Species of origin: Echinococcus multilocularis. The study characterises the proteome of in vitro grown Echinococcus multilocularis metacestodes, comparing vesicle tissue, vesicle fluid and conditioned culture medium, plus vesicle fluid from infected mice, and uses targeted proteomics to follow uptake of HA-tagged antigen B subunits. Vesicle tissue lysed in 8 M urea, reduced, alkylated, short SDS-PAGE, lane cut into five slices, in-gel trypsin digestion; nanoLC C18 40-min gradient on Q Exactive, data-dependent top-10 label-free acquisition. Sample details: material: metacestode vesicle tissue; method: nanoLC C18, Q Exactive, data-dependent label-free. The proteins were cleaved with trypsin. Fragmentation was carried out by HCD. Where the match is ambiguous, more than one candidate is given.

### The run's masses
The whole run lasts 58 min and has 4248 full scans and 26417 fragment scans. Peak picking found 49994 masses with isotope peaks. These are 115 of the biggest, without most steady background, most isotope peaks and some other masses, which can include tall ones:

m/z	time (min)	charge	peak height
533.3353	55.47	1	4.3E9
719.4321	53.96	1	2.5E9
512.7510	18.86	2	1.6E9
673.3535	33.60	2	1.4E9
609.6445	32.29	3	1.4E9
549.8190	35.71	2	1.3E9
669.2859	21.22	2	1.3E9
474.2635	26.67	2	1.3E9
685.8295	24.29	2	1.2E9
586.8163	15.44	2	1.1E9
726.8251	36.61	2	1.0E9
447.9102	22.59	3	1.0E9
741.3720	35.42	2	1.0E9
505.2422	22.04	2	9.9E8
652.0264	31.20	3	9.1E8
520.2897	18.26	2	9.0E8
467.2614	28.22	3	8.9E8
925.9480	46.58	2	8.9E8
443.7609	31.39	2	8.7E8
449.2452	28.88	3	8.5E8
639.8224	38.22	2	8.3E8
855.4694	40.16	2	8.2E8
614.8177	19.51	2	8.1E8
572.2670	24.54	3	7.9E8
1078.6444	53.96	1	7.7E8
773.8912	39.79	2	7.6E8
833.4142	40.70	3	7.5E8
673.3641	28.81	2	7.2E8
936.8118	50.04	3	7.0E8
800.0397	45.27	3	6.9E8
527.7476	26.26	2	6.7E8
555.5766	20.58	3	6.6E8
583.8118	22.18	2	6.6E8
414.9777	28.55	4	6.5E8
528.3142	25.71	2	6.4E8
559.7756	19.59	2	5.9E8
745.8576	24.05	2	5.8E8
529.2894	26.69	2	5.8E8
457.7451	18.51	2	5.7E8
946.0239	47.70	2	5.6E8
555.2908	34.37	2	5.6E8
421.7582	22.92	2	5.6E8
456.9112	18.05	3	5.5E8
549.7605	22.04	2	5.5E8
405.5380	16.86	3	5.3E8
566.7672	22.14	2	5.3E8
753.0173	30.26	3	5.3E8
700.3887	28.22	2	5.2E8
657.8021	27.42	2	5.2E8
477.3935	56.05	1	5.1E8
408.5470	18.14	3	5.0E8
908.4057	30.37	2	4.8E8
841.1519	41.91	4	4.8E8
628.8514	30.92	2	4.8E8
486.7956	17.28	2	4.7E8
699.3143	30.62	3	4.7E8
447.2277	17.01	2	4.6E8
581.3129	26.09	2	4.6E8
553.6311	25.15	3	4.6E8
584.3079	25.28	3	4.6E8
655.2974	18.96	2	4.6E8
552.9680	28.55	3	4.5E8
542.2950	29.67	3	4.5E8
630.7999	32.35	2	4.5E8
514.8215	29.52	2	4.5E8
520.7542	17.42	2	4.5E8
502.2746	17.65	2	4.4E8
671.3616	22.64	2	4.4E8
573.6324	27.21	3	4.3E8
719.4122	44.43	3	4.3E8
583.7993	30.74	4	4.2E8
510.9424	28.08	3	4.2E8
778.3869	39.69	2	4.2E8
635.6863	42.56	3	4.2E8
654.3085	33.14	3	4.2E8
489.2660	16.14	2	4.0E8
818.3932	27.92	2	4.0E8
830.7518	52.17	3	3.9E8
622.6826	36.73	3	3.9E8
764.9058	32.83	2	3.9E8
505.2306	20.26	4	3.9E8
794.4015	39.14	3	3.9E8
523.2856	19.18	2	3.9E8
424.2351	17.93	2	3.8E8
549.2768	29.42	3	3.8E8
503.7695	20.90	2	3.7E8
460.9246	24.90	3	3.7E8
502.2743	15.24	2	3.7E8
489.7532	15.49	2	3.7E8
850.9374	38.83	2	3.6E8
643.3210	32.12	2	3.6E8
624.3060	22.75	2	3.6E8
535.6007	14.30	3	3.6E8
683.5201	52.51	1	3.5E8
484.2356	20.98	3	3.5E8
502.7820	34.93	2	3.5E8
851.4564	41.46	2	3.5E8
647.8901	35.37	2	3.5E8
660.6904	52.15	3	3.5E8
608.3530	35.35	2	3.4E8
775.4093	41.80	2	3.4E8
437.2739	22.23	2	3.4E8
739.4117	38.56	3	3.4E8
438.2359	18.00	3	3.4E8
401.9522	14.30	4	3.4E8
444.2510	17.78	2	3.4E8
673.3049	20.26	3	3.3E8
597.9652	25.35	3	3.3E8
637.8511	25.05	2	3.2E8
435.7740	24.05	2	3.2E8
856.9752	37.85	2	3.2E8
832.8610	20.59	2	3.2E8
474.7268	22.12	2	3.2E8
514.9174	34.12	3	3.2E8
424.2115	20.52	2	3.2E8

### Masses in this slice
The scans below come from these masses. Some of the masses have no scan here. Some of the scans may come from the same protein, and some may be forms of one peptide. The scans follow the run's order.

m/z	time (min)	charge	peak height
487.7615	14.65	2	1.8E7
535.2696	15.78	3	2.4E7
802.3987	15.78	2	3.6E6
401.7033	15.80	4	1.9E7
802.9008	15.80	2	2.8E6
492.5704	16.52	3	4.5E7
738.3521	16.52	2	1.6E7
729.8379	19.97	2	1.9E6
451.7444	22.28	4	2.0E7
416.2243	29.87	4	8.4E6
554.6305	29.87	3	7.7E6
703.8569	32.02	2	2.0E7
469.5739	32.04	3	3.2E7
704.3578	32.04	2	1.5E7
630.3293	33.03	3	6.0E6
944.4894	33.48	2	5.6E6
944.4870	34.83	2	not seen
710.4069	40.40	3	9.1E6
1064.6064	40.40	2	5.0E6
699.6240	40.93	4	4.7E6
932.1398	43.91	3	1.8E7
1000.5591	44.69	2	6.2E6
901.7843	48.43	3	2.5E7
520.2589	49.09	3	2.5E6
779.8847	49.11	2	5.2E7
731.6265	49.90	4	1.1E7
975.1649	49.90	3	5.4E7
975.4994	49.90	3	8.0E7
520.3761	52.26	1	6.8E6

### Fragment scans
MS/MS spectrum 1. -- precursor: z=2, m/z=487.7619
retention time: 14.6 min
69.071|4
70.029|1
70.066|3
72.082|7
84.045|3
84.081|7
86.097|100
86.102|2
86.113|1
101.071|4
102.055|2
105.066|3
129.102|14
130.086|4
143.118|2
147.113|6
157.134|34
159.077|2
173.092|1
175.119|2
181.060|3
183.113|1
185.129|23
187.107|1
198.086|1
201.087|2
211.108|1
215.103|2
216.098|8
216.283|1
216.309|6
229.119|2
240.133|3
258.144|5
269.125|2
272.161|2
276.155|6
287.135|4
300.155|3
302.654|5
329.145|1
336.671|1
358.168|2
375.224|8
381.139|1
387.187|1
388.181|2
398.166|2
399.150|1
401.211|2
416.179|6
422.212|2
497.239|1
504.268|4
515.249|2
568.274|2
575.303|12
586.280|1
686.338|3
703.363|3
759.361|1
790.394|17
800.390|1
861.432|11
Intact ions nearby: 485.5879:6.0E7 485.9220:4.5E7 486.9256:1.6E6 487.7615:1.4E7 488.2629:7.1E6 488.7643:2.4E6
First choice: IASQAEVEK (confident, 99%)
Matched peaks: Imm-V at 72.082, Imm-E-H2O at 84.045, Imm-K-NH3 at 84.081, Imm-L/I at 86.097, Imm-Q at 101.071, Imm-E at 102.055, y1-H2O at 129.102, y1-NH3 at 130.086, y1 at 147.113, a2 at 157.134, int AS at 159.077, int AE-CO at 173.092, b2 at 185.129, int SQ-H2O at 198.086, int AE at 201.087, int EV-H2O at 211.108, int SQ at 216.098, int EV at 229.119, y2-H2O at 258.144, int ASQ-H2O at 269.125, b3 at 272.161, y2 at 276.155, int ASQ at 287.135, int AEV at 300.155, int QAE at 329.145, y3 at 375.224, y7-NH3++ at 387.187, int SQAE at 416.179, y8-H2O++ at 422.212, y4 at 504.268, y5 at 575.303, y6-NH3 at 686.338, y6 at 703.363, y7 at 790.394, y8 at 861.432

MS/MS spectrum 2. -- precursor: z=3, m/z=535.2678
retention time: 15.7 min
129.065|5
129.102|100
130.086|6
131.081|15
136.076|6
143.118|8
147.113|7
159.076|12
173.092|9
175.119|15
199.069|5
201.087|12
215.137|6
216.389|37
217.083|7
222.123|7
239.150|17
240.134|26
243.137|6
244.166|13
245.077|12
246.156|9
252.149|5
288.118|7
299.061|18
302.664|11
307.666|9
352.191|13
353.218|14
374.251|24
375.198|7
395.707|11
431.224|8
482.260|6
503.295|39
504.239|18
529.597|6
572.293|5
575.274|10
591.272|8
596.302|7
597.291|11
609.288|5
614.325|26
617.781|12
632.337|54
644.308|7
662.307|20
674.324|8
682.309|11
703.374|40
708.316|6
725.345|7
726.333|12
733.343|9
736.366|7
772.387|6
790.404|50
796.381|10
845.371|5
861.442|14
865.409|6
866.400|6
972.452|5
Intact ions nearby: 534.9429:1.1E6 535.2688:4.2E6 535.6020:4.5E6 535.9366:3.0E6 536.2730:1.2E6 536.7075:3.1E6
First choice: QKIEDEASAEEARK (confident, 99%)
Matched peaks: y1-H2O at 129.102, y1-NH3 at 130.086, int AS-CO at 131.081, y1 at 147.113, int AS at 159.076, int EA-CO at 173.092, int EA at 201.087, int ED-CO at 217.083, b2-H2O at 239.150, b2-NH3 at 240.134, int ED at 245.077, y4++ at 252.149, int EAS at 288.118, y6++ at 352.191, b3-NH3 at 353.218, y3 at 374.251, y7++ at 395.707, y8++ at 431.224, b4-NH3 at 482.260, y4 at 503.295, p-NH3+++ at 529.597, b5-H2O at 596.302, b5-NH3 at 597.291, y11++ at 617.781, y5 at 632.337, y12++ at 674.324, y6 at 703.374, b6-H2O at 725.345, b6-NH3 at 726.333, y7-H2O at 772.387, y7 at 790.404, b7-H2O at 796.381, y8 at 861.442

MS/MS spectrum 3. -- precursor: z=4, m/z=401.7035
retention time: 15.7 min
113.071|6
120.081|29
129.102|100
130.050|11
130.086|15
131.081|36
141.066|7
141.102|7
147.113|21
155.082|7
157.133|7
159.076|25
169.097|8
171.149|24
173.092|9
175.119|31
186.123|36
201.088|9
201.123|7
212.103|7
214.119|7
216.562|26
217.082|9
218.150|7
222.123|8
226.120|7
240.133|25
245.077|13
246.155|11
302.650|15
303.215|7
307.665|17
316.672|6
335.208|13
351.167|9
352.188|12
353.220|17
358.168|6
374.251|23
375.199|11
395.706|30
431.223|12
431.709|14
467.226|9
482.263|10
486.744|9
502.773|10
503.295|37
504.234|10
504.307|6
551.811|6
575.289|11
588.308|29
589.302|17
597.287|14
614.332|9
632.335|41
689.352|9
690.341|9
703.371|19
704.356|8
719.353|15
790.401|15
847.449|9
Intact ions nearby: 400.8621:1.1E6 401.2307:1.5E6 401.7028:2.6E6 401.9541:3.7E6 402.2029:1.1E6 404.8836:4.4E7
Same neutral mass as scan 2, at another charge and at about the same time. Recurring here: scan 2's y3, y4, y5, y6, y6++, y7, y7++ and y8++.
First choice: QKIEDEASAEEARK (confident, 99%)
Matched peaks: b2-H2O++ at 120.081, y1-H2O at 129.102, y1-NH3 at 130.086, y1 at 147.113, b2-NH3 at 240.133, y2 at 303.215, b5++ at 307.665, y5++ at 316.672, y6++ at 352.188, b3-NH3 at 353.220, y3 at 374.251, y7++ at 395.706, y8++ at 431.223, b4-NH3 at 482.263, b9++ at 486.744, y4 at 503.295, b5-NH3 at 597.287, y5-H2O at 614.332, y5 at 632.335, y6 at 703.371, y7 at 790.401

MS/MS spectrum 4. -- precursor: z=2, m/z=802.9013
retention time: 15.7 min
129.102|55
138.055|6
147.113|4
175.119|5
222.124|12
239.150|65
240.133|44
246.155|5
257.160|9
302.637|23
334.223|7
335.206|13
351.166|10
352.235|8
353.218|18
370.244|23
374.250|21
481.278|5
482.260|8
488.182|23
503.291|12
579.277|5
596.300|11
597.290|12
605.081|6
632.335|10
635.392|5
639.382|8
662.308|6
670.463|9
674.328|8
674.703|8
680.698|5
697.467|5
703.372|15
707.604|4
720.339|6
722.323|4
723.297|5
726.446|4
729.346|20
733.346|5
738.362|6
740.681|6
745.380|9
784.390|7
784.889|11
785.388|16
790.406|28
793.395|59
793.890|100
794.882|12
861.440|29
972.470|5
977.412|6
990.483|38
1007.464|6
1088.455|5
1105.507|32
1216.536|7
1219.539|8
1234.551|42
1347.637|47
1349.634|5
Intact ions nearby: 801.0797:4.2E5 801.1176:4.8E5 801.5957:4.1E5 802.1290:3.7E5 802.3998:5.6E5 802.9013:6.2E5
First choice: QKIEDEASAEEARK picked at isotope +1 (confident, 99%)
Matched peaks: y1-H2O at 129.102, y1 at 147.113, b2-H2O at 239.150, b2-NH3 at 240.133, b2 at 257.160, b3-H2O at 352.235, b3-NH3 at 353.218, b3 at 370.244, y3 at 374.250, b4-H2O at 481.278, b4-NH3 at 482.260, y4 at 503.291, b5-H2O at 596.300, b5-NH3 at 597.290, y5 at 632.335, y12++ at 674.328, y6 at 703.372, b13-H2O++ at 720.339, b13++ at 729.346, y13++ at 738.362, y7 at 790.406, p-H2O++ at 793.395, p-NH3++ at 793.890, y8 at 861.440, b9 at 972.470, y9 at 990.483, y10 at 1105.507, y11-H2O at 1216.536, y11 at 1234.551, y12 at 1347.637

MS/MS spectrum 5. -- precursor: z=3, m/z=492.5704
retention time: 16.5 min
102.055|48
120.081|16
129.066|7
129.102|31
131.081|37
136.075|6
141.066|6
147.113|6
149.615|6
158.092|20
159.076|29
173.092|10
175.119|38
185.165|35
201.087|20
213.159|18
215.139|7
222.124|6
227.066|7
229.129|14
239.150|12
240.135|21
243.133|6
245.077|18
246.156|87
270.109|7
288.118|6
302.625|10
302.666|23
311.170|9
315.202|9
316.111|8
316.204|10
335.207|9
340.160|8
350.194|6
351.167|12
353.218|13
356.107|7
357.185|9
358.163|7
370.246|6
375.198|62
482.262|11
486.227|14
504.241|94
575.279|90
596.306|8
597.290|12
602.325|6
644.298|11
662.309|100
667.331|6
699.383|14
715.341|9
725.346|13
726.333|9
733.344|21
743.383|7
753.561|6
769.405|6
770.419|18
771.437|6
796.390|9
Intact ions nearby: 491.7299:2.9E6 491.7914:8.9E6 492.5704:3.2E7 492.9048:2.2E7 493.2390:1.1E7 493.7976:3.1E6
Against scan 2, this peptide measures about 128.09 Da lighter. Shifted by that mass: that scan's y3 to 246.156 (y2 here), y4 to 375.198 (y3 here), y5 to 504.241 (y4 here), y6 to 575.279 (y5 here), y7 to 662.309 (y6 here).
First choice: QKIEDEASAEEAR (confident, 99%)
Matched peaks: Imm-E at 102.055, b2-H2O++ at 120.081, int AS-CO at 131.081, int AS-H2O at 141.066, y1-NH3 at 158.092, int AS at 159.076, int EA-CO at 173.092, y1 at 175.119, int EA at 201.087, int IE-CO at 215.139, int ED-H2O at 227.066, y2-NH3 at 229.129, b2-H2O at 239.150, b2-NH3 at 240.135, int IE at 243.133, int ED at 245.077, y2 at 246.156, int EAS-H2O at 270.109, int EAS at 288.118, int DEA at 316.111, b3-NH3 at 353.218, y3-H2O at 357.185, int IED at 358.163, b3 at 370.246, y3 at 375.198, b4-NH3 at 482.262, y4-H2O at 486.227, y4 at 504.241, y5 at 575.279, b5-H2O at 596.306, b5-NH3 at 597.290, y6-H2O at 644.298, y6 at 662.309, y7-H2O at 715.341, b6-H2O at 725.346, b6-NH3 at 726.333, y7 at 733.344, b7-H2O at 796.390

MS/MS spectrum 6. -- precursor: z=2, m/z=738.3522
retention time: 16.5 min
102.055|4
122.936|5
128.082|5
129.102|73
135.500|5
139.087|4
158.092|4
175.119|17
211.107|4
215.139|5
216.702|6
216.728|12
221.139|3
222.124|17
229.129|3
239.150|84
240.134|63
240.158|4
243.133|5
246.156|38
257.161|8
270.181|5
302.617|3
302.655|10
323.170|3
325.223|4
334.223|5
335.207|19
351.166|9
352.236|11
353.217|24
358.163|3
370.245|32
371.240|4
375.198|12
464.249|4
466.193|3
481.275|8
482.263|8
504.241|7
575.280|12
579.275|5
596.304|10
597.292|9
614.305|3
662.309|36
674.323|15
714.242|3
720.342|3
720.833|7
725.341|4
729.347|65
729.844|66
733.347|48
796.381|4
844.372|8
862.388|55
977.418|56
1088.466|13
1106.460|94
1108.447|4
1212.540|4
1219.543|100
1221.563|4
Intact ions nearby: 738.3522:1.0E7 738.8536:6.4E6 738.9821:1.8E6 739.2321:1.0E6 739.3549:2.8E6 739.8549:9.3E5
The same neutral mass as scan 5, in a different charge state and at about the same time. Shared peaks include scan 5's b3, y1, y2, y3, y4, y5, y6 and y7.
First choice: QKIEDEASAEEAR (confident, 99%)
Matched peaks: Imm-E at 102.055, y1-NH3 at 158.092, y1 at 175.119, int IE-CO at 215.139, y2-NH3 at 229.129, b2-H2O at 239.150, b2-NH3 at 240.134, int IE at 243.133, y2 at 246.156, b2 at 257.161, b3-H2O at 352.236, b3-NH3 at 353.217, int IED at 358.163, b3 at 370.245, y3 at 375.198, b4-H2O at 481.275, b4-NH3 at 482.263, y4 at 504.241, y5 at 575.280, b5-H2O at 596.304, b5-NH3 at 597.292, y6 at 662.309, y12++ at 674.323, b6-H2O at 725.341, p-H2O++ at 729.347, p-NH3++ at 729.844, y7 at 733.347, b7-H2O at 796.381, y8-H2O at 844.372, y8 at 862.388, y9 at 977.418, y10 at 1106.460, b11-H2O at 1212.540, y11 at 1219.543

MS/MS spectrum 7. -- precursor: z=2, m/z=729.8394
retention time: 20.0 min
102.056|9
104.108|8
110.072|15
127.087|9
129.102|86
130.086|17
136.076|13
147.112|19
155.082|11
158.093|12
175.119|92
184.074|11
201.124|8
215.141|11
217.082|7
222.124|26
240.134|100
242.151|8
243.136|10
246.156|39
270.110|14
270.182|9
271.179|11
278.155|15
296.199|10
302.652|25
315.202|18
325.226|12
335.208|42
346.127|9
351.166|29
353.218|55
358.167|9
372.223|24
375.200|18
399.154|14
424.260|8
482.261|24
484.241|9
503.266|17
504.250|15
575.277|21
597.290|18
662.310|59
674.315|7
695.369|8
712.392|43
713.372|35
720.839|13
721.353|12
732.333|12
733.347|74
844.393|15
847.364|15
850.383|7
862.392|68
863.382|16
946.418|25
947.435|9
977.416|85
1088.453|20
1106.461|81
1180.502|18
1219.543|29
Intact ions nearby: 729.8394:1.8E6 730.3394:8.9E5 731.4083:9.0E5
Relative to scan 5, this peptide measures about 17.03 Da lighter. Shared peaks include that scan's y1, y2, y3, y5, y6 and y7. Moved by the same mass: that scan's b3 to 353.218.
First choice: [-17.0265]-QKIEDEASAEEAR (confident, 99%)
Matched peaks: Imm-E at 102.056, y1-NH3 at 158.093, y1 at 175.119, int IE-CO at 215.141, b2-H2O at 222.124, b2 at 240.134, int IE at 243.136, y2 at 246.156, a3 at 325.226, b3-H2O at 335.208, b3 at 353.218, y3 at 375.200, b4 at 482.261, y5 at 575.277, b5 at 597.290, y6 at 662.310, p-H2O++ at 720.839, y7 at 733.347, y8 at 862.392, y9 at 977.416, y10-H2O at 1088.453, y10 at 1106.461, y11 at 1219.543

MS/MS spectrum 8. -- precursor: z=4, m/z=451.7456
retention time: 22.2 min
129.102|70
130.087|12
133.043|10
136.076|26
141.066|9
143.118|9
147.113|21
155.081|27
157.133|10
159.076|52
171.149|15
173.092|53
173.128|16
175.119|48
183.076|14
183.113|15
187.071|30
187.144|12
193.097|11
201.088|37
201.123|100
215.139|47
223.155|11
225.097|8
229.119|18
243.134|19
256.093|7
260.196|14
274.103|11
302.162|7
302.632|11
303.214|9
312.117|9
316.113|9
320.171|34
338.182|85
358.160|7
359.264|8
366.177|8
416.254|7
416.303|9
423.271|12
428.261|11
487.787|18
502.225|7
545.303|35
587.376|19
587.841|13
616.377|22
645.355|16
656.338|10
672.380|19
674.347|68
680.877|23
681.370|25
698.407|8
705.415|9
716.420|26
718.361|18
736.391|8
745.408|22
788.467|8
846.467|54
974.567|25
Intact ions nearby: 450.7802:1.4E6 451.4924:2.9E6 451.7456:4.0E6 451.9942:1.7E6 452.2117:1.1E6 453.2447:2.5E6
First choice: LEAEADSIKTEAEIKR picked at isotope +1 (confident, 99%)
Matched peaks: y1 at 175.119, a2 at 215.139, b2 at 243.134, int ADS-H2O at 256.093, int ADS at 274.103, y2 at 303.214, int EAD at 316.113, y3 at 416.303, y8++ at 487.787, y10++ at 587.841, y5 at 616.377, y11++ at 645.355, y12++ at 680.877, y13-H2O++ at 736.391, y6 at 745.408, y7 at 846.467, y8 at 974.567

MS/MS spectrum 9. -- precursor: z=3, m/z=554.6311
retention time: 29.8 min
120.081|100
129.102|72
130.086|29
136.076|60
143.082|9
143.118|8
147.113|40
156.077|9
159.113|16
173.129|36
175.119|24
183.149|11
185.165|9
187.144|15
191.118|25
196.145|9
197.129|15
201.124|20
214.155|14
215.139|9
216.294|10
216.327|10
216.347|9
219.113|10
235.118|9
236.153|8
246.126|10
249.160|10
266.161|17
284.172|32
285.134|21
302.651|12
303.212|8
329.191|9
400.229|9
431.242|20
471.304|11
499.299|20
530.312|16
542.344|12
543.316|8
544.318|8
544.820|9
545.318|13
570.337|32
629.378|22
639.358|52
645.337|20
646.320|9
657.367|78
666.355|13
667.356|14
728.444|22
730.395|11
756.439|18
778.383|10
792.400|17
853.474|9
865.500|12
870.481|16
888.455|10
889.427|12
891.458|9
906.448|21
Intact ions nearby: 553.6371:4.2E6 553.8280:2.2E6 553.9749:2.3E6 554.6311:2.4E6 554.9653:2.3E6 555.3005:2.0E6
First choice: VRGSVASVNFDVFHK (confident, 99%)
Matched peaks: b2-NH3++ at 120.081, y1-H2O at 129.102, y1-NH3 at 130.086, y1 at 147.113, y2-H2O at 266.161, y2 at 284.172, int FH at 285.134, b7++ at 329.191, b4 at 400.229, y3 at 431.242, a5 at 471.304, b5 at 499.299, y4 at 530.312, a6 at 542.344, b6 at 570.337, a7 at 629.378, b7-H2O at 639.358, y5 at 645.337, b7 at 657.367, a8 at 728.444, b8 at 756.439, y6 at 792.400, b9 at 870.481, y7-NH3 at 889.427, y7 at 906.448

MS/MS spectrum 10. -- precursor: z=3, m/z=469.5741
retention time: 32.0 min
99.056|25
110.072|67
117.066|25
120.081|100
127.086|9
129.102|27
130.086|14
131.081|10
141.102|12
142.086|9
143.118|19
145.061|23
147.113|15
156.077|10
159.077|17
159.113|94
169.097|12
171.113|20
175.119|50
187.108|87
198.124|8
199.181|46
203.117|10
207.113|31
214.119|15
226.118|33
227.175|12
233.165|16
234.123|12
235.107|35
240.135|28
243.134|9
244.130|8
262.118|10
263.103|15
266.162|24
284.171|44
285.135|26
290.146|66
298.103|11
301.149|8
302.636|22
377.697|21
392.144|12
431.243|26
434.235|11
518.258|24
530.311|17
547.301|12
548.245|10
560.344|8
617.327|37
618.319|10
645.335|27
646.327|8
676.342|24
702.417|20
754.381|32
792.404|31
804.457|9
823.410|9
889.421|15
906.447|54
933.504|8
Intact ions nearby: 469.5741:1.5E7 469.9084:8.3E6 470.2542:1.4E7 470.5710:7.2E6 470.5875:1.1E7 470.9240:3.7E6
Against scan 9, the neutral mass is about 255.17 Da lighter. Shared peaks include that scan's y1, y2, y3, y4, y5, y6 and y7. Shifted by that mass: scan 9's b4 to 145.061 (b2 here), b5 to 244.130 (b3 here).
First choice: GSVASVNFDVFHK (confident, 99%)
Matched peaks: Imm-H at 110.072, a2 at 117.066, Imm-F at 120.081, y1-H2O at 129.102, y1-NH3 at 130.086, b2 at 145.061, y1 at 147.113, b3-H2O at 226.118, b3 at 244.130, y2-H2O at 266.162, y2 at 284.171, int SVN at 301.149, y3 at 431.243, y4 at 530.311, y5 at 645.335, y6 at 792.404, y7-NH3 at 889.421, y7 at 906.447

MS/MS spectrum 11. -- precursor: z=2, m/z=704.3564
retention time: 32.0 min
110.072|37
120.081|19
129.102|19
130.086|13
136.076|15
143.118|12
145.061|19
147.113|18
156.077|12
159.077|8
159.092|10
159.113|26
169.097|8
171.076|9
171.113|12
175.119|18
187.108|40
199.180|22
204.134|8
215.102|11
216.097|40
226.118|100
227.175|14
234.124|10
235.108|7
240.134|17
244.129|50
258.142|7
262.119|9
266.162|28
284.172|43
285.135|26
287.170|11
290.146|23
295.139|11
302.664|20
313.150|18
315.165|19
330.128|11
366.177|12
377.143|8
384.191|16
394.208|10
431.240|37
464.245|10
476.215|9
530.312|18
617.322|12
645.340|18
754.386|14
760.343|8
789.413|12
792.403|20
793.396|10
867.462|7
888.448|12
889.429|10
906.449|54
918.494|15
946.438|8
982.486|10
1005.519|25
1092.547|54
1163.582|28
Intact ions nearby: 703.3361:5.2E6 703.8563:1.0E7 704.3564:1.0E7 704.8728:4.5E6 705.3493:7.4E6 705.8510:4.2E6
First choice: GSVASVNFDVFHK picked at isotope +1 (confident, 99%)
Matched peaks: Imm-H at 110.072, Imm-F at 120.081, y1-H2O at 129.102, y1-NH3 at 130.086, int VA-CO at 143.118, b2 at 145.061, y1 at 147.113, int AS at 159.077, int SV-CO at 159.113, int SV-H2O at 169.097, int VA at 171.113, int SV at 187.108, int DV at 215.102, b3-H2O at 226.118, int NF-CO at 234.124, b3 at 244.129, int NF at 262.119, y2-H2O at 266.162, y2 at 284.172, int FH at 285.135, a4 at 287.170, b4 at 315.165, int NFD at 377.143, b5-H2O at 384.191, y3 at 431.240, int VNFD at 476.215, y4 at 530.312, y5 at 645.340, y6 at 792.403, y7-H2O at 888.448, y7-NH3 at 889.429, y7 at 906.449, y8 at 1005.519, y9 at 1092.547, y10 at 1163.582

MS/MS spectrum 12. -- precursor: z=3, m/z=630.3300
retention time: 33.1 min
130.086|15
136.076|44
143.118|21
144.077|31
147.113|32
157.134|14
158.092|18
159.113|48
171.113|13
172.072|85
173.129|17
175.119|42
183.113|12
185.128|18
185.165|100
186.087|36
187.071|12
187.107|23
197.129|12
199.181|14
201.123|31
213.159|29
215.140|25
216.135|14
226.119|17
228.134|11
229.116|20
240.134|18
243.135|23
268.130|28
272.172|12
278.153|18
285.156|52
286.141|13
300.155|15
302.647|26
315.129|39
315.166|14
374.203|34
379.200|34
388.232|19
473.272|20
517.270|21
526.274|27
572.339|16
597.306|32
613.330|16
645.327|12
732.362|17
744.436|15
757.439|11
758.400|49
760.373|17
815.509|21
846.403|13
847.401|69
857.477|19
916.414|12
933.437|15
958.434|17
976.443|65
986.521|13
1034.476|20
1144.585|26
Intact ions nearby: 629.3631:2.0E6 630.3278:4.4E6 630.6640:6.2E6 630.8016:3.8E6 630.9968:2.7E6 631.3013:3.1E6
First choice: SVQLAIEITSNSQEAAAR picked at isotope +1 (confident, 99%)
Matched peaks: y1-NH3 at 158.092, a2 at 159.113, y1 at 175.119, b2 at 187.107, b3 at 315.166, y4 at 388.232, y5 at 517.270, y6 at 645.327, y7 at 732.362, y8 at 846.403, y8 13C at 847.401, y9-NH3 at 916.414, y9 at 933.437, y10 at 1034.476

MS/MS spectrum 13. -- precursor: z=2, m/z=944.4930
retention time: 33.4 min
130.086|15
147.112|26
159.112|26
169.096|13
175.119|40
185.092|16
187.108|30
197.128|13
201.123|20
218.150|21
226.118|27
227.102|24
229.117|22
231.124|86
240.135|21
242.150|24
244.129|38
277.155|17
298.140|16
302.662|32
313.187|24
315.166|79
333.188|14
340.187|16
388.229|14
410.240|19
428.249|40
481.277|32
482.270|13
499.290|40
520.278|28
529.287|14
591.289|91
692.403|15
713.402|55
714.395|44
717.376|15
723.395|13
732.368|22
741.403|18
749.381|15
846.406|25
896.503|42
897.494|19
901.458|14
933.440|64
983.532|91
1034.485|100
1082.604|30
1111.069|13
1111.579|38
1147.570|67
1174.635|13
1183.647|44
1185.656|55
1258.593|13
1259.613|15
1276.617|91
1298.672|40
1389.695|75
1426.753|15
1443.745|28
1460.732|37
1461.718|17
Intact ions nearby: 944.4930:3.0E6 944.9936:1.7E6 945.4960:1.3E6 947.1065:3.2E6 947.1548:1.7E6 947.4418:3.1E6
First choice: SVQLAIEITSNSQEAAAR (confident, 99%)
Matched peaks: a2 at 159.112, b2-H2O at 169.096, y1 at 175.119, b2 at 187.108, int QL at 242.150, b3-NH3 at 298.140, int QLA at 313.187, b3 at 315.166, y4 at 388.229, b4-H2O at 410.240, b4 at 428.249, b5-H2O at 481.277, b5 at 499.290, b7-H2O at 723.395, y7 at 732.368, b7 at 741.403, y8 at 846.406, y9 at 933.440, y10 at 1034.485, y11 at 1147.570, y12-H2O at 1258.593, y12 at 1276.617, y13 at 1389.695, y14 at 1460.732

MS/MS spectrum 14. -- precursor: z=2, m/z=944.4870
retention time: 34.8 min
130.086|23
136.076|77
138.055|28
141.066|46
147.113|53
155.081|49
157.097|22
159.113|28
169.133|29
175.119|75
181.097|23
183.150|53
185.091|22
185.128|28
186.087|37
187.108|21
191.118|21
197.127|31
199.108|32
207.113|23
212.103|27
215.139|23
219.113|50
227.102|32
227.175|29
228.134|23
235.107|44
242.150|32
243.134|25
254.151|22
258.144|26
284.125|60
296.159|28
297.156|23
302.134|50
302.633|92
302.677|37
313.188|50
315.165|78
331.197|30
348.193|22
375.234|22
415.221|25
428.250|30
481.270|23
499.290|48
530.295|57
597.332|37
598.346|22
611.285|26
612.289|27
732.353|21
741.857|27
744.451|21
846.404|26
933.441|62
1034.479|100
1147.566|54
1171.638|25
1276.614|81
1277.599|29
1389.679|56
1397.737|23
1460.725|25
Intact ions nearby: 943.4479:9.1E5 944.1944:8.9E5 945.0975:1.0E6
The same precursor as scan 13. Recurring here: scan 13's y7, y8, y9, y10, y11, y12, y13 and y14.
First choice: SVQLAIEITSNSQEAAAR (probable, 90%)
Matched peaks: a2 at 159.113, y1 at 175.119, b2 at 187.108, b3-H2O at 297.156, int QLA at 313.188, b3 at 315.165, b4 at 428.250, b5-H2O at 481.270, b5 at 499.290, y7 at 732.353, y8 at 846.404, y9 at 933.441, y10 at 1034.479, y11 at 1147.566, y12 at 1276.614, y13 at 1389.679, y14 at 1460.725

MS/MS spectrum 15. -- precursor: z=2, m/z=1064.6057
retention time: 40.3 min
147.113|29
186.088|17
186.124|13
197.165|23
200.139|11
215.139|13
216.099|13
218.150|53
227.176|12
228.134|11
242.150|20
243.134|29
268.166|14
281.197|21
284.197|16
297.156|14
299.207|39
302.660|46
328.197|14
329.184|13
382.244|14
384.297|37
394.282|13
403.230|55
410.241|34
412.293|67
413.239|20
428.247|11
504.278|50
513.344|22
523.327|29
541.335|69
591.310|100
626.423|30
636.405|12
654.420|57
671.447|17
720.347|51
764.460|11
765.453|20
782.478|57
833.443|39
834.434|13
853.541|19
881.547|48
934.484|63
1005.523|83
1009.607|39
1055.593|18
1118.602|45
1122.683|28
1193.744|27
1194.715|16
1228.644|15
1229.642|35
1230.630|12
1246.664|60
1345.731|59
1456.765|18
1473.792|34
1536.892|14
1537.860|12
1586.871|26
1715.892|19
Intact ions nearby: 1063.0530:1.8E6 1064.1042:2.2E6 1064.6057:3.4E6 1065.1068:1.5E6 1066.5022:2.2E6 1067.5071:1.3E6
First choice: KGLLELQVQLATLESTGQAK picked at isotope +1 (confident, 99%)
Matched peaks: y1 at 147.113, int GQ at 186.088, b2 at 186.124, y2-H2O at 200.139, int TL at 215.139, y2 at 218.150, int LL at 227.176, int QV at 228.134, int LQ at 242.150, int LE at 243.134, b3-H2O at 281.197, int GLL at 284.197, b3 at 299.207, y3-H2O at 328.197, y3-NH3 at 329.184, a4 at 384.297, b4-H2O at 394.282, y4 at 403.230, b4 at 412.293, int GLLE at 413.239, y5 at 504.278, b5-H2O at 523.327, b5 at 541.335, y6 at 591.310, a6 at 626.423, b6-H2O at 636.405, b6 at 654.420, y7 at 720.347, b7-H2O at 764.460, b7-NH3 at 765.453, b7 at 782.478, y8 at 833.443, b8 at 881.547, y9 at 934.484, y10 at 1005.523, b9 at 1009.607, p-NH3++ at 1055.593, y11 at 1118.602, b10 at 1122.683, y12-H2O at 1228.644, y12-NH3 at 1229.642, y12 at 1246.664, y13 at 1345.731, y14-NH3 at 1456.765, y14 at 1473.792, b14 at 1536.892, y15 at 1586.871

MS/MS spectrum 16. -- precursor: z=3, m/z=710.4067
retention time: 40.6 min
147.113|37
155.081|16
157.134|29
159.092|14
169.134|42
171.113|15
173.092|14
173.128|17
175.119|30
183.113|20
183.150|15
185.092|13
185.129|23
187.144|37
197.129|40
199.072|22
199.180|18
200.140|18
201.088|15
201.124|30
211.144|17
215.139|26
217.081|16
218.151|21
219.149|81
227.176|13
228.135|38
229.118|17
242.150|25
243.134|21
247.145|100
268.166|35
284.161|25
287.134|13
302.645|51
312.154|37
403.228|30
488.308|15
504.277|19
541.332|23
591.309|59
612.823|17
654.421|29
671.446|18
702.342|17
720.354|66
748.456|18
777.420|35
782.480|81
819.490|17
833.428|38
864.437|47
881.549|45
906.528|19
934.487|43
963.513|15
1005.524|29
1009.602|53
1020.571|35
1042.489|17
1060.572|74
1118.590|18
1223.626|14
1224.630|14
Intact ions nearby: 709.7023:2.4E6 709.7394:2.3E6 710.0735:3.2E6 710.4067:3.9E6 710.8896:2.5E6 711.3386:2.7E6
First choice: KGLLELQVQLATLESTGQAK picked at isotope +2 (confident, 99%)
Matched peaks: y1 at 147.113, y2-H2O at 200.140, y2-NH3 at 201.124, y2 at 218.151, int TGQ at 287.134, y4 at 403.228, y5 at 504.277, b5 at 541.332, y6 at 591.309, b6 at 654.421, y7-H2O at 702.342, y7 at 720.354, b7 at 782.480, y8 at 833.428, b8 at 881.549, y9 at 934.487, y10 at 1005.524, b9 at 1009.602, y11 at 1118.590

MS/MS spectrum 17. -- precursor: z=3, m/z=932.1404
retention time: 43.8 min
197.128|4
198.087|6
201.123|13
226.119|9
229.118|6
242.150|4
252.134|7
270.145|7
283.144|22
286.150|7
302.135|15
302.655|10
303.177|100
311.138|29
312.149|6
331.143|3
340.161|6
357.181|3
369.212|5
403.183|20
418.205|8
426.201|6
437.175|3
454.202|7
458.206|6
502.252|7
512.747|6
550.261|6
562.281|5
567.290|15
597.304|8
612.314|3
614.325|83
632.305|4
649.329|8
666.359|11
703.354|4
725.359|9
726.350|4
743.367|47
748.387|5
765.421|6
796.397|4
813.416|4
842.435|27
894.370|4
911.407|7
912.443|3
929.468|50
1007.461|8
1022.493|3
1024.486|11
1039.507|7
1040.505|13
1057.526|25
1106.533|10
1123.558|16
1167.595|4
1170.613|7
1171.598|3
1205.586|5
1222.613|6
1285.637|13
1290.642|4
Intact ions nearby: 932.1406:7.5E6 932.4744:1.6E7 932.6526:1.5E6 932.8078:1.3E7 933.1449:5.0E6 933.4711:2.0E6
First choice: YFFPQNNLVVTSVDIQSVEPVDQR (confident, 99%)
Matched peaks: int PV at 197.128, int VT at 201.123, int PQ at 226.119, int DI at 229.118, int IQ at 242.150, a2 at 283.144, y2-NH3 at 286.150, int SVD at 302.135, y2 at 303.177, b2 at 311.138, int PQN at 340.161, int TSVD at 403.183, y3 at 418.205, int PQNN at 454.202, b3 at 458.206, int PQNNL at 567.290, y5-NH3 at 597.304, y5 at 614.325, int PQNNLV at 666.359, y6-H2O at 725.359, y6 at 743.367, y7 at 842.435, b7-NH3 at 894.370, b7 at 911.407, y8-NH3 at 912.443, y8 at 929.468, b8-NH3 at 1007.461, b8 at 1024.486, y9-H2O at 1039.507, y9-NH3 at 1040.505, y9 at 1057.526, b9-NH3 at 1106.533, b9 at 1123.558, y10 at 1170.613, b10 at 1222.613, y11 at 1285.637

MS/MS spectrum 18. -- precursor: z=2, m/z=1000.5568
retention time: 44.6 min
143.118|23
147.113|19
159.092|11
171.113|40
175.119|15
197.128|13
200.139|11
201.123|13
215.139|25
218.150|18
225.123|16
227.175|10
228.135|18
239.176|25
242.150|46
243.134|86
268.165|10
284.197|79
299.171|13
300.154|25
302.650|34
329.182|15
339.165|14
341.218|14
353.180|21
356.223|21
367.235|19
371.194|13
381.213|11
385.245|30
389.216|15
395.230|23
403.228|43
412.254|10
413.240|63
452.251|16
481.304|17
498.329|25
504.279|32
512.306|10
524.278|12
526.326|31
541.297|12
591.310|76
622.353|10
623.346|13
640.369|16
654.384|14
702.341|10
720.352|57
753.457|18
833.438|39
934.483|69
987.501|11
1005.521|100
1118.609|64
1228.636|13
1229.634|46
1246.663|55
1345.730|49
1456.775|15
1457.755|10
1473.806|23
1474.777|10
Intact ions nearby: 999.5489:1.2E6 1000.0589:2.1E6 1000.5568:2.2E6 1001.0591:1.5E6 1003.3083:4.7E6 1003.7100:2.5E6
First choice: GLLELQVQLATLESTGQAK picked at isotope +1 (confident, 99%)
Matched peaks: a2 at 143.118, y1 at 147.113, b2 at 171.113, int TL-H2O at 197.128, y2-H2O at 200.139, y2-NH3 at 201.123, int TL at 215.139, y2 at 218.150, int LE-H2O at 225.123, int LL at 227.175, int QV at 228.135, int LQ at 242.150, int LE at 243.134, b3 at 284.197, y3-NH3 at 329.182, int LQV at 341.218, int ELQ-H2O at 353.180, int ELQ at 371.194, a4 at 385.245, b4-H2O at 395.230, y4 at 403.228, int VQLA at 412.254, b4 at 413.240, a5 at 498.329, y5 at 504.279, b5 at 526.326, y6 at 591.310, b6 at 654.384, y7-H2O at 702.341, y7 at 720.352, b7 at 753.457, y8 at 833.438, y9 at 934.483, y10 at 1005.521, y11 at 1118.609, y12-NH3 at 1229.634, y12 at 1246.663, y13 at 1345.730, y14-NH3 at 1456.775

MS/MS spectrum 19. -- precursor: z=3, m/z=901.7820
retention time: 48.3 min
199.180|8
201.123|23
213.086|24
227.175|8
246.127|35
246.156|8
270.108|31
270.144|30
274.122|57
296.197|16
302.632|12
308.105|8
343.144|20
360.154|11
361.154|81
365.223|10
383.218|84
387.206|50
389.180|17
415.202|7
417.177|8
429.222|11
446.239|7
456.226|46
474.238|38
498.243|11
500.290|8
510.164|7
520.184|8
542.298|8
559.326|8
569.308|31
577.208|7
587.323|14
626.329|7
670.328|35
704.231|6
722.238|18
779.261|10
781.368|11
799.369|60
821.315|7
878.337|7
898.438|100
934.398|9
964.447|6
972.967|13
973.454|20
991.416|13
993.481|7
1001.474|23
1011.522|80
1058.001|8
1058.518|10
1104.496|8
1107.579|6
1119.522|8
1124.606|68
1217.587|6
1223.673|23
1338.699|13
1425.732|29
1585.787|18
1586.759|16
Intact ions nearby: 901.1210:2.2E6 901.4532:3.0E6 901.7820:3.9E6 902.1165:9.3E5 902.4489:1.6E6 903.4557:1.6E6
First choice: SIC[+57.0215]LLLGPDFC[+57.0215]SDVLIVETADHAR picked at isotope +2 (confident, 99%)
Matched peaks: int LL-CO at 199.180, b2 at 201.123, int PD at 213.086, int LL at 227.175, int IC[+57.0215]-CO at 246.127, y2 at 246.156, int GPD at 270.108, int IC[+57.0215] at 274.122, int FC[+57.0215] at 308.105, b3-H2O at 343.144, int PDF at 360.154, b3 at 361.154, y3 at 383.218, int IC[+57.0215]L at 387.206, int GPDF at 417.177, b4-H2O at 456.226, b4 at 474.238, y4 at 498.243, int IC[+57.0215]LL at 500.290, int DFC[+57.0215]S at 510.164, int PDFC[+57.0215] at 520.184, a5 at 559.326, b5-H2O at 569.308, b5 at 587.323, y6 at 670.328, y7 at 799.369, y8 at 898.438, y17-NH3++ at 964.447, y17++ at 972.967, y18++ at 1001.474, y9 at 1011.522, y10-NH3 at 1107.579, y10 at 1124.606, y11 at 1223.673, y12 at 1338.699, y13 at 1425.732

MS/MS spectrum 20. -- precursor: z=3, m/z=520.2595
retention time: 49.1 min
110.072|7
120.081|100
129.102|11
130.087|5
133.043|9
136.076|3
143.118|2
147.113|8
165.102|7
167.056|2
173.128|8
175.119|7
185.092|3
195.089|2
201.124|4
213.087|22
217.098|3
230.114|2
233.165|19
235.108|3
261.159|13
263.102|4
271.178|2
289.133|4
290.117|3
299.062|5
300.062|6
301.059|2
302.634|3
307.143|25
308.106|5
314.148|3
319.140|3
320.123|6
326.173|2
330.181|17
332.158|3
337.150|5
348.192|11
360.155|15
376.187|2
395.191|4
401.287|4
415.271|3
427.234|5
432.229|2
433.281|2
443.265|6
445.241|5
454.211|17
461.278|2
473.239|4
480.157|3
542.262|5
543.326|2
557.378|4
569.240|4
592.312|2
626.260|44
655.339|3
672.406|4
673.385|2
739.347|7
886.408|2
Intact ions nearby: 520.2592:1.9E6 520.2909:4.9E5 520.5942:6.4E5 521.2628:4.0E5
First choice: LFSLPDFIGDFC[+57.0215]K (confident, 99%)
Matched peaks: Imm-F at 120.081, y1-H2O at 129.102, y1-NH3 at 130.087, Imm-C(cam) at 133.043, y1 at 147.113, int SL-CO at 173.128, int PD-CO at 185.092, int SL at 201.124, int PD at 213.087, int FS-H2O at 217.098, a2 at 233.165, int FS at 235.108, b2 at 261.159, int DF at 263.102, y2-H2O at 289.133, y2-NH3 at 290.117, y2 at 307.143, int FC[+57.0215] at 308.106, int GDF at 320.123, int LPD at 326.173, b3-H2O at 330.181, b3 at 348.192, int PDF at 360.155, int DFI at 376.187, a4 at 433.281, b4-H2O at 443.265, y3 at 454.211, b4 at 461.278, int LPDF at 473.239, int GDFC[+57.0215] at 480.157, y4 at 569.240, y5 at 626.260, b6-H2O at 655.339, y6 at 739.347, y7 at 886.408

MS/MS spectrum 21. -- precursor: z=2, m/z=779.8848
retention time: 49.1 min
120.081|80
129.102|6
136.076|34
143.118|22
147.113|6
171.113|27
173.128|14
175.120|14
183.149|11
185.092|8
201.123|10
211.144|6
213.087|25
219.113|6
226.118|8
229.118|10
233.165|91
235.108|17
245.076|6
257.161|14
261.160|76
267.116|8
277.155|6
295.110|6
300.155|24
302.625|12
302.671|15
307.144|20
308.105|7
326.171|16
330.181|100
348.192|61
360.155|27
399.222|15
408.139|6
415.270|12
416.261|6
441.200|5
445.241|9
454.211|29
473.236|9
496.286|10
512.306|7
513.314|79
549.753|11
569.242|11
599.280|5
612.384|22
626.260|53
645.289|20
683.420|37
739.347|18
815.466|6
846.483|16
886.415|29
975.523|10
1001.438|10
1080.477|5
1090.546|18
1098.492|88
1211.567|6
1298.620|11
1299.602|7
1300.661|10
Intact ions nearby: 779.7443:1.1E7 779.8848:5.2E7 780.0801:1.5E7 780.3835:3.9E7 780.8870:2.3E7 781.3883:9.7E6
Same neutral mass as scan 20, in a different charge state and at about the same time. The peaks in common include scan 20's b3, y1, y2, y3, y4, y5, y6 and y7.
First choice: LFSLPDFIGDFC[+57.0215]K (confident, 99%)
Matched peaks: Imm-F at 120.081, y1-H2O at 129.102, int IG-CO at 143.118, y1 at 147.113, int IG at 171.113, int SL-CO at 173.128, int LP-CO at 183.149, int PD-CO at 185.092, int SL at 201.123, int LP at 211.144, int PD at 213.087, a2 at 233.165, int FS at 235.108, b2 at 261.160, y2 at 307.144, int FC[+57.0215] at 308.105, int LPD at 326.171, b3-H2O at 330.181, b3 at 348.192, int PDF at 360.155, y3 at 454.211, y9++ at 549.753, y4 at 569.242, y5 at 626.260, int PDFIGD at 645.289, y6 at 739.347, y7 at 886.415, y8 at 1001.438, y9-H2O at 1080.477, y9 at 1098.492, y10 at 1211.567, y11 at 1298.620

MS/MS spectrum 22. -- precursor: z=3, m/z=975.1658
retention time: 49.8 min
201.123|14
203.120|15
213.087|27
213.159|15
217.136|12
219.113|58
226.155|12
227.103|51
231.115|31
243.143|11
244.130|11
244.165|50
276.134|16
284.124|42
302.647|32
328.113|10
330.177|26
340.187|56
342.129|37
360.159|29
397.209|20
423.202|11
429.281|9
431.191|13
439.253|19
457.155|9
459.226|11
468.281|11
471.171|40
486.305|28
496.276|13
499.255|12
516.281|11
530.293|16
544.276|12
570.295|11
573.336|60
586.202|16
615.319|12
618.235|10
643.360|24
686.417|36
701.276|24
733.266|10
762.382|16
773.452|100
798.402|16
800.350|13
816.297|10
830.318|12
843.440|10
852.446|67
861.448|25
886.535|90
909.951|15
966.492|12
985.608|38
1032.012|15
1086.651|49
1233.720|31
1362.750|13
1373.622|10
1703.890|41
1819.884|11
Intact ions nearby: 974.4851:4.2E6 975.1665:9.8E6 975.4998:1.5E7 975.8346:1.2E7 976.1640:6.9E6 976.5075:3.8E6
First choice: FAFGPELVMLDPDEEFTVLSLSGGKPK (confident, 99%)
Matched peaks: int TV at 201.123, int VM-CO at 203.120, int DP at 213.087, int LV at 213.159, b2 at 219.113, y2-H2O at 226.155, int PE at 227.103, int VM at 231.115, int GGK at 243.143, y2 at 244.165, int AFG at 276.134, int GPE at 284.124, int DPD at 328.113, int SGGK at 330.177, int PEL at 340.187, int PDE at 342.129, int MLD at 360.159, int GPEL at 397.209, b4 at 423.202, y4 at 429.281, int FGPE at 431.191, int PELV at 439.253, int DPDE at 457.155, int VMLD at 459.226, int PDEE at 471.171, y5 at 486.305, int PELVM at 570.295, y6 at 573.336, int PDEEF at 618.235, y7 at 686.417, b7 at 762.382, y8 at 773.452, b8-H2O at 843.440, y16++ at 852.446, b8 at 861.448, y9 at 886.535, y17++ at 909.951, y18++ at 966.492, y10 at 985.608, y19++ at 1032.012, y11 at 1086.651, y12 at 1233.720, y13 at 1362.750, y16 at 1703.890

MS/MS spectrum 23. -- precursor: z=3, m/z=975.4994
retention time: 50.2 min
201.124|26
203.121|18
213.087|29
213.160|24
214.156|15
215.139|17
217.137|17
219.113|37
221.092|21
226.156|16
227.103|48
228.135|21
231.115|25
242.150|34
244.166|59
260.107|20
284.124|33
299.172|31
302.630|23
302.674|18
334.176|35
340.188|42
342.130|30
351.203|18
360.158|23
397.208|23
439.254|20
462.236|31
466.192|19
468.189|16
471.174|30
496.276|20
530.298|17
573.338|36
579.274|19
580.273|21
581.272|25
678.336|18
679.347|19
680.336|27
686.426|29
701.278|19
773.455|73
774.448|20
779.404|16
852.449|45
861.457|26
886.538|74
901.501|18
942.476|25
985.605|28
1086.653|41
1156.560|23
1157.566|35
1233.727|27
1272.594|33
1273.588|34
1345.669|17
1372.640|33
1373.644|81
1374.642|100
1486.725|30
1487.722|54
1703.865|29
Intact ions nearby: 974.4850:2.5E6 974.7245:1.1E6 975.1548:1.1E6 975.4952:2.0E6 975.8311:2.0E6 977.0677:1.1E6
First choice: FAFGPELVMLDPDEEFTVLSLSGGKPK picked at isotope +1 (probable, 90%)
Matched peaks: b2 at 219.113, y2-H2O at 226.156, y2 at 244.166, int GPE at 284.124, int PEL at 340.188, int PDE at 342.130, int MLD at 360.158, int GPEL at 397.208, int PELV at 439.254, int PDEE at 471.174, y6 at 573.338, y7 at 686.426, y8 at 773.455, y16++ at 852.449, b8 at 861.457, y9 at 886.538, y10 at 985.605, y11 at 1086.653, y12 at 1233.727

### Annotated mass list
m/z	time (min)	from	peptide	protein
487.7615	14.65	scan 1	IASQAEVEK	Major vault protein (M5A7J4)
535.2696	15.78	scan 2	QKIEDEASAEEARK	Major vault protein (M5A7J4)
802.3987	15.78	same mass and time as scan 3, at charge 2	QKIEDEASAEEARK	Major vault protein (M5A7J4)
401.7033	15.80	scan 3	QKIEDEASAEEARK	Major vault protein (M5A7J4)
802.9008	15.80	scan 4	QKIEDEASAEEARK picked at isotope +1	Major vault protein (M5A7J4)
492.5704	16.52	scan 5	QKIEDEASAEEAR	Major vault protein (M5A7J4)
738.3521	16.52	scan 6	QKIEDEASAEEAR	Major vault protein (M5A7J4)
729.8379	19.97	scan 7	[-17.0265]-QKIEDEASAEEAR	Major vault protein (M5A7J4)
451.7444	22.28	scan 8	LEAEADSIKTEAEIKR picked at isotope +1	Major vault protein (M5A7J4)
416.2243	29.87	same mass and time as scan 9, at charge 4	VRGSVASVNFDVFHK	Major vault protein (M5A7J4)
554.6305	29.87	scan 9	VRGSVASVNFDVFHK	Major vault protein (M5A7J4)
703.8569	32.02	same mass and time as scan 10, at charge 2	GSVASVNFDVFHK	Major vault protein (M5A7J4)
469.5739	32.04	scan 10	GSVASVNFDVFHK	Major vault protein (M5A7J4)
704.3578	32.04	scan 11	GSVASVNFDVFHK picked at isotope +1	Major vault protein (M5A7J4)
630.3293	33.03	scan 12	SVQLAIEITSNSQEAAAR picked at isotope +1	Major vault protein (M5A7J4)
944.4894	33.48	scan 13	SVQLAIEITSNSQEAAAR	Major vault protein (M5A7J4)
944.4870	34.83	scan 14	SVQLAIEITSNSQEAAAR	Major vault protein (M5A7J4)
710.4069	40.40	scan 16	KGLLELQVQLATLESTGQAK picked at isotope +2	Major vault protein (M5A7J4)
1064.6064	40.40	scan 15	KGLLELQVQLATLESTGQAK picked at isotope +1	Major vault protein (M5A7J4)
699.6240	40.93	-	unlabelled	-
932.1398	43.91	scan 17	YFFPQNNLVVTSVDIQSVEPVDQR	Major vault protein (M5A7J4)
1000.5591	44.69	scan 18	GLLELQVQLATLESTGQAK picked at isotope +1	Major vault protein (M5A7J4)
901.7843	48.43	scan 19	SIC[+57.0215]LLLGPDFC[+57.0215]SDVLIVETADHAR picked at isotope +2	Major vault protein (M5A7J4)
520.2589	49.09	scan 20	LFSLPDFIGDFC[+57.0215]K	Major vault protein (M5A7J4)
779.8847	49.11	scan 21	LFSLPDFIGDFC[+57.0215]K	Major vault protein (M5A7J4)
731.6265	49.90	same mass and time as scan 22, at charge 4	FAFGPELVMLDPDEEFTVLSLSGGKPK	Major vault protein (M5A7J4)
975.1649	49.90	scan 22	FAFGPELVMLDPDEEFTVLSLSGGKPK	Major vault protein (M5A7J4)
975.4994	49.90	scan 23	FAFGPELVMLDPDEEFTVLSLSGGKPK picked at isotope +1	Major vault protein (M5A7J4)
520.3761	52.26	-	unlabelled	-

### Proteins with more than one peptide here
- Scans 1, 2, 3, 4, 5, 6, 7, 8, 9, 10, 11, 12, 13, 14, 15, 16, 17, 18, 19, 20, 21, 22 and 23: 13 peptides of Major vault protein (EmuJ_000142500, M5A7J4). These scans cover residues 487-513, 520-543, 568-580, 586-600, 623-646, 654-671, 688-720, 732-740 and 743-758 of its 869 residues.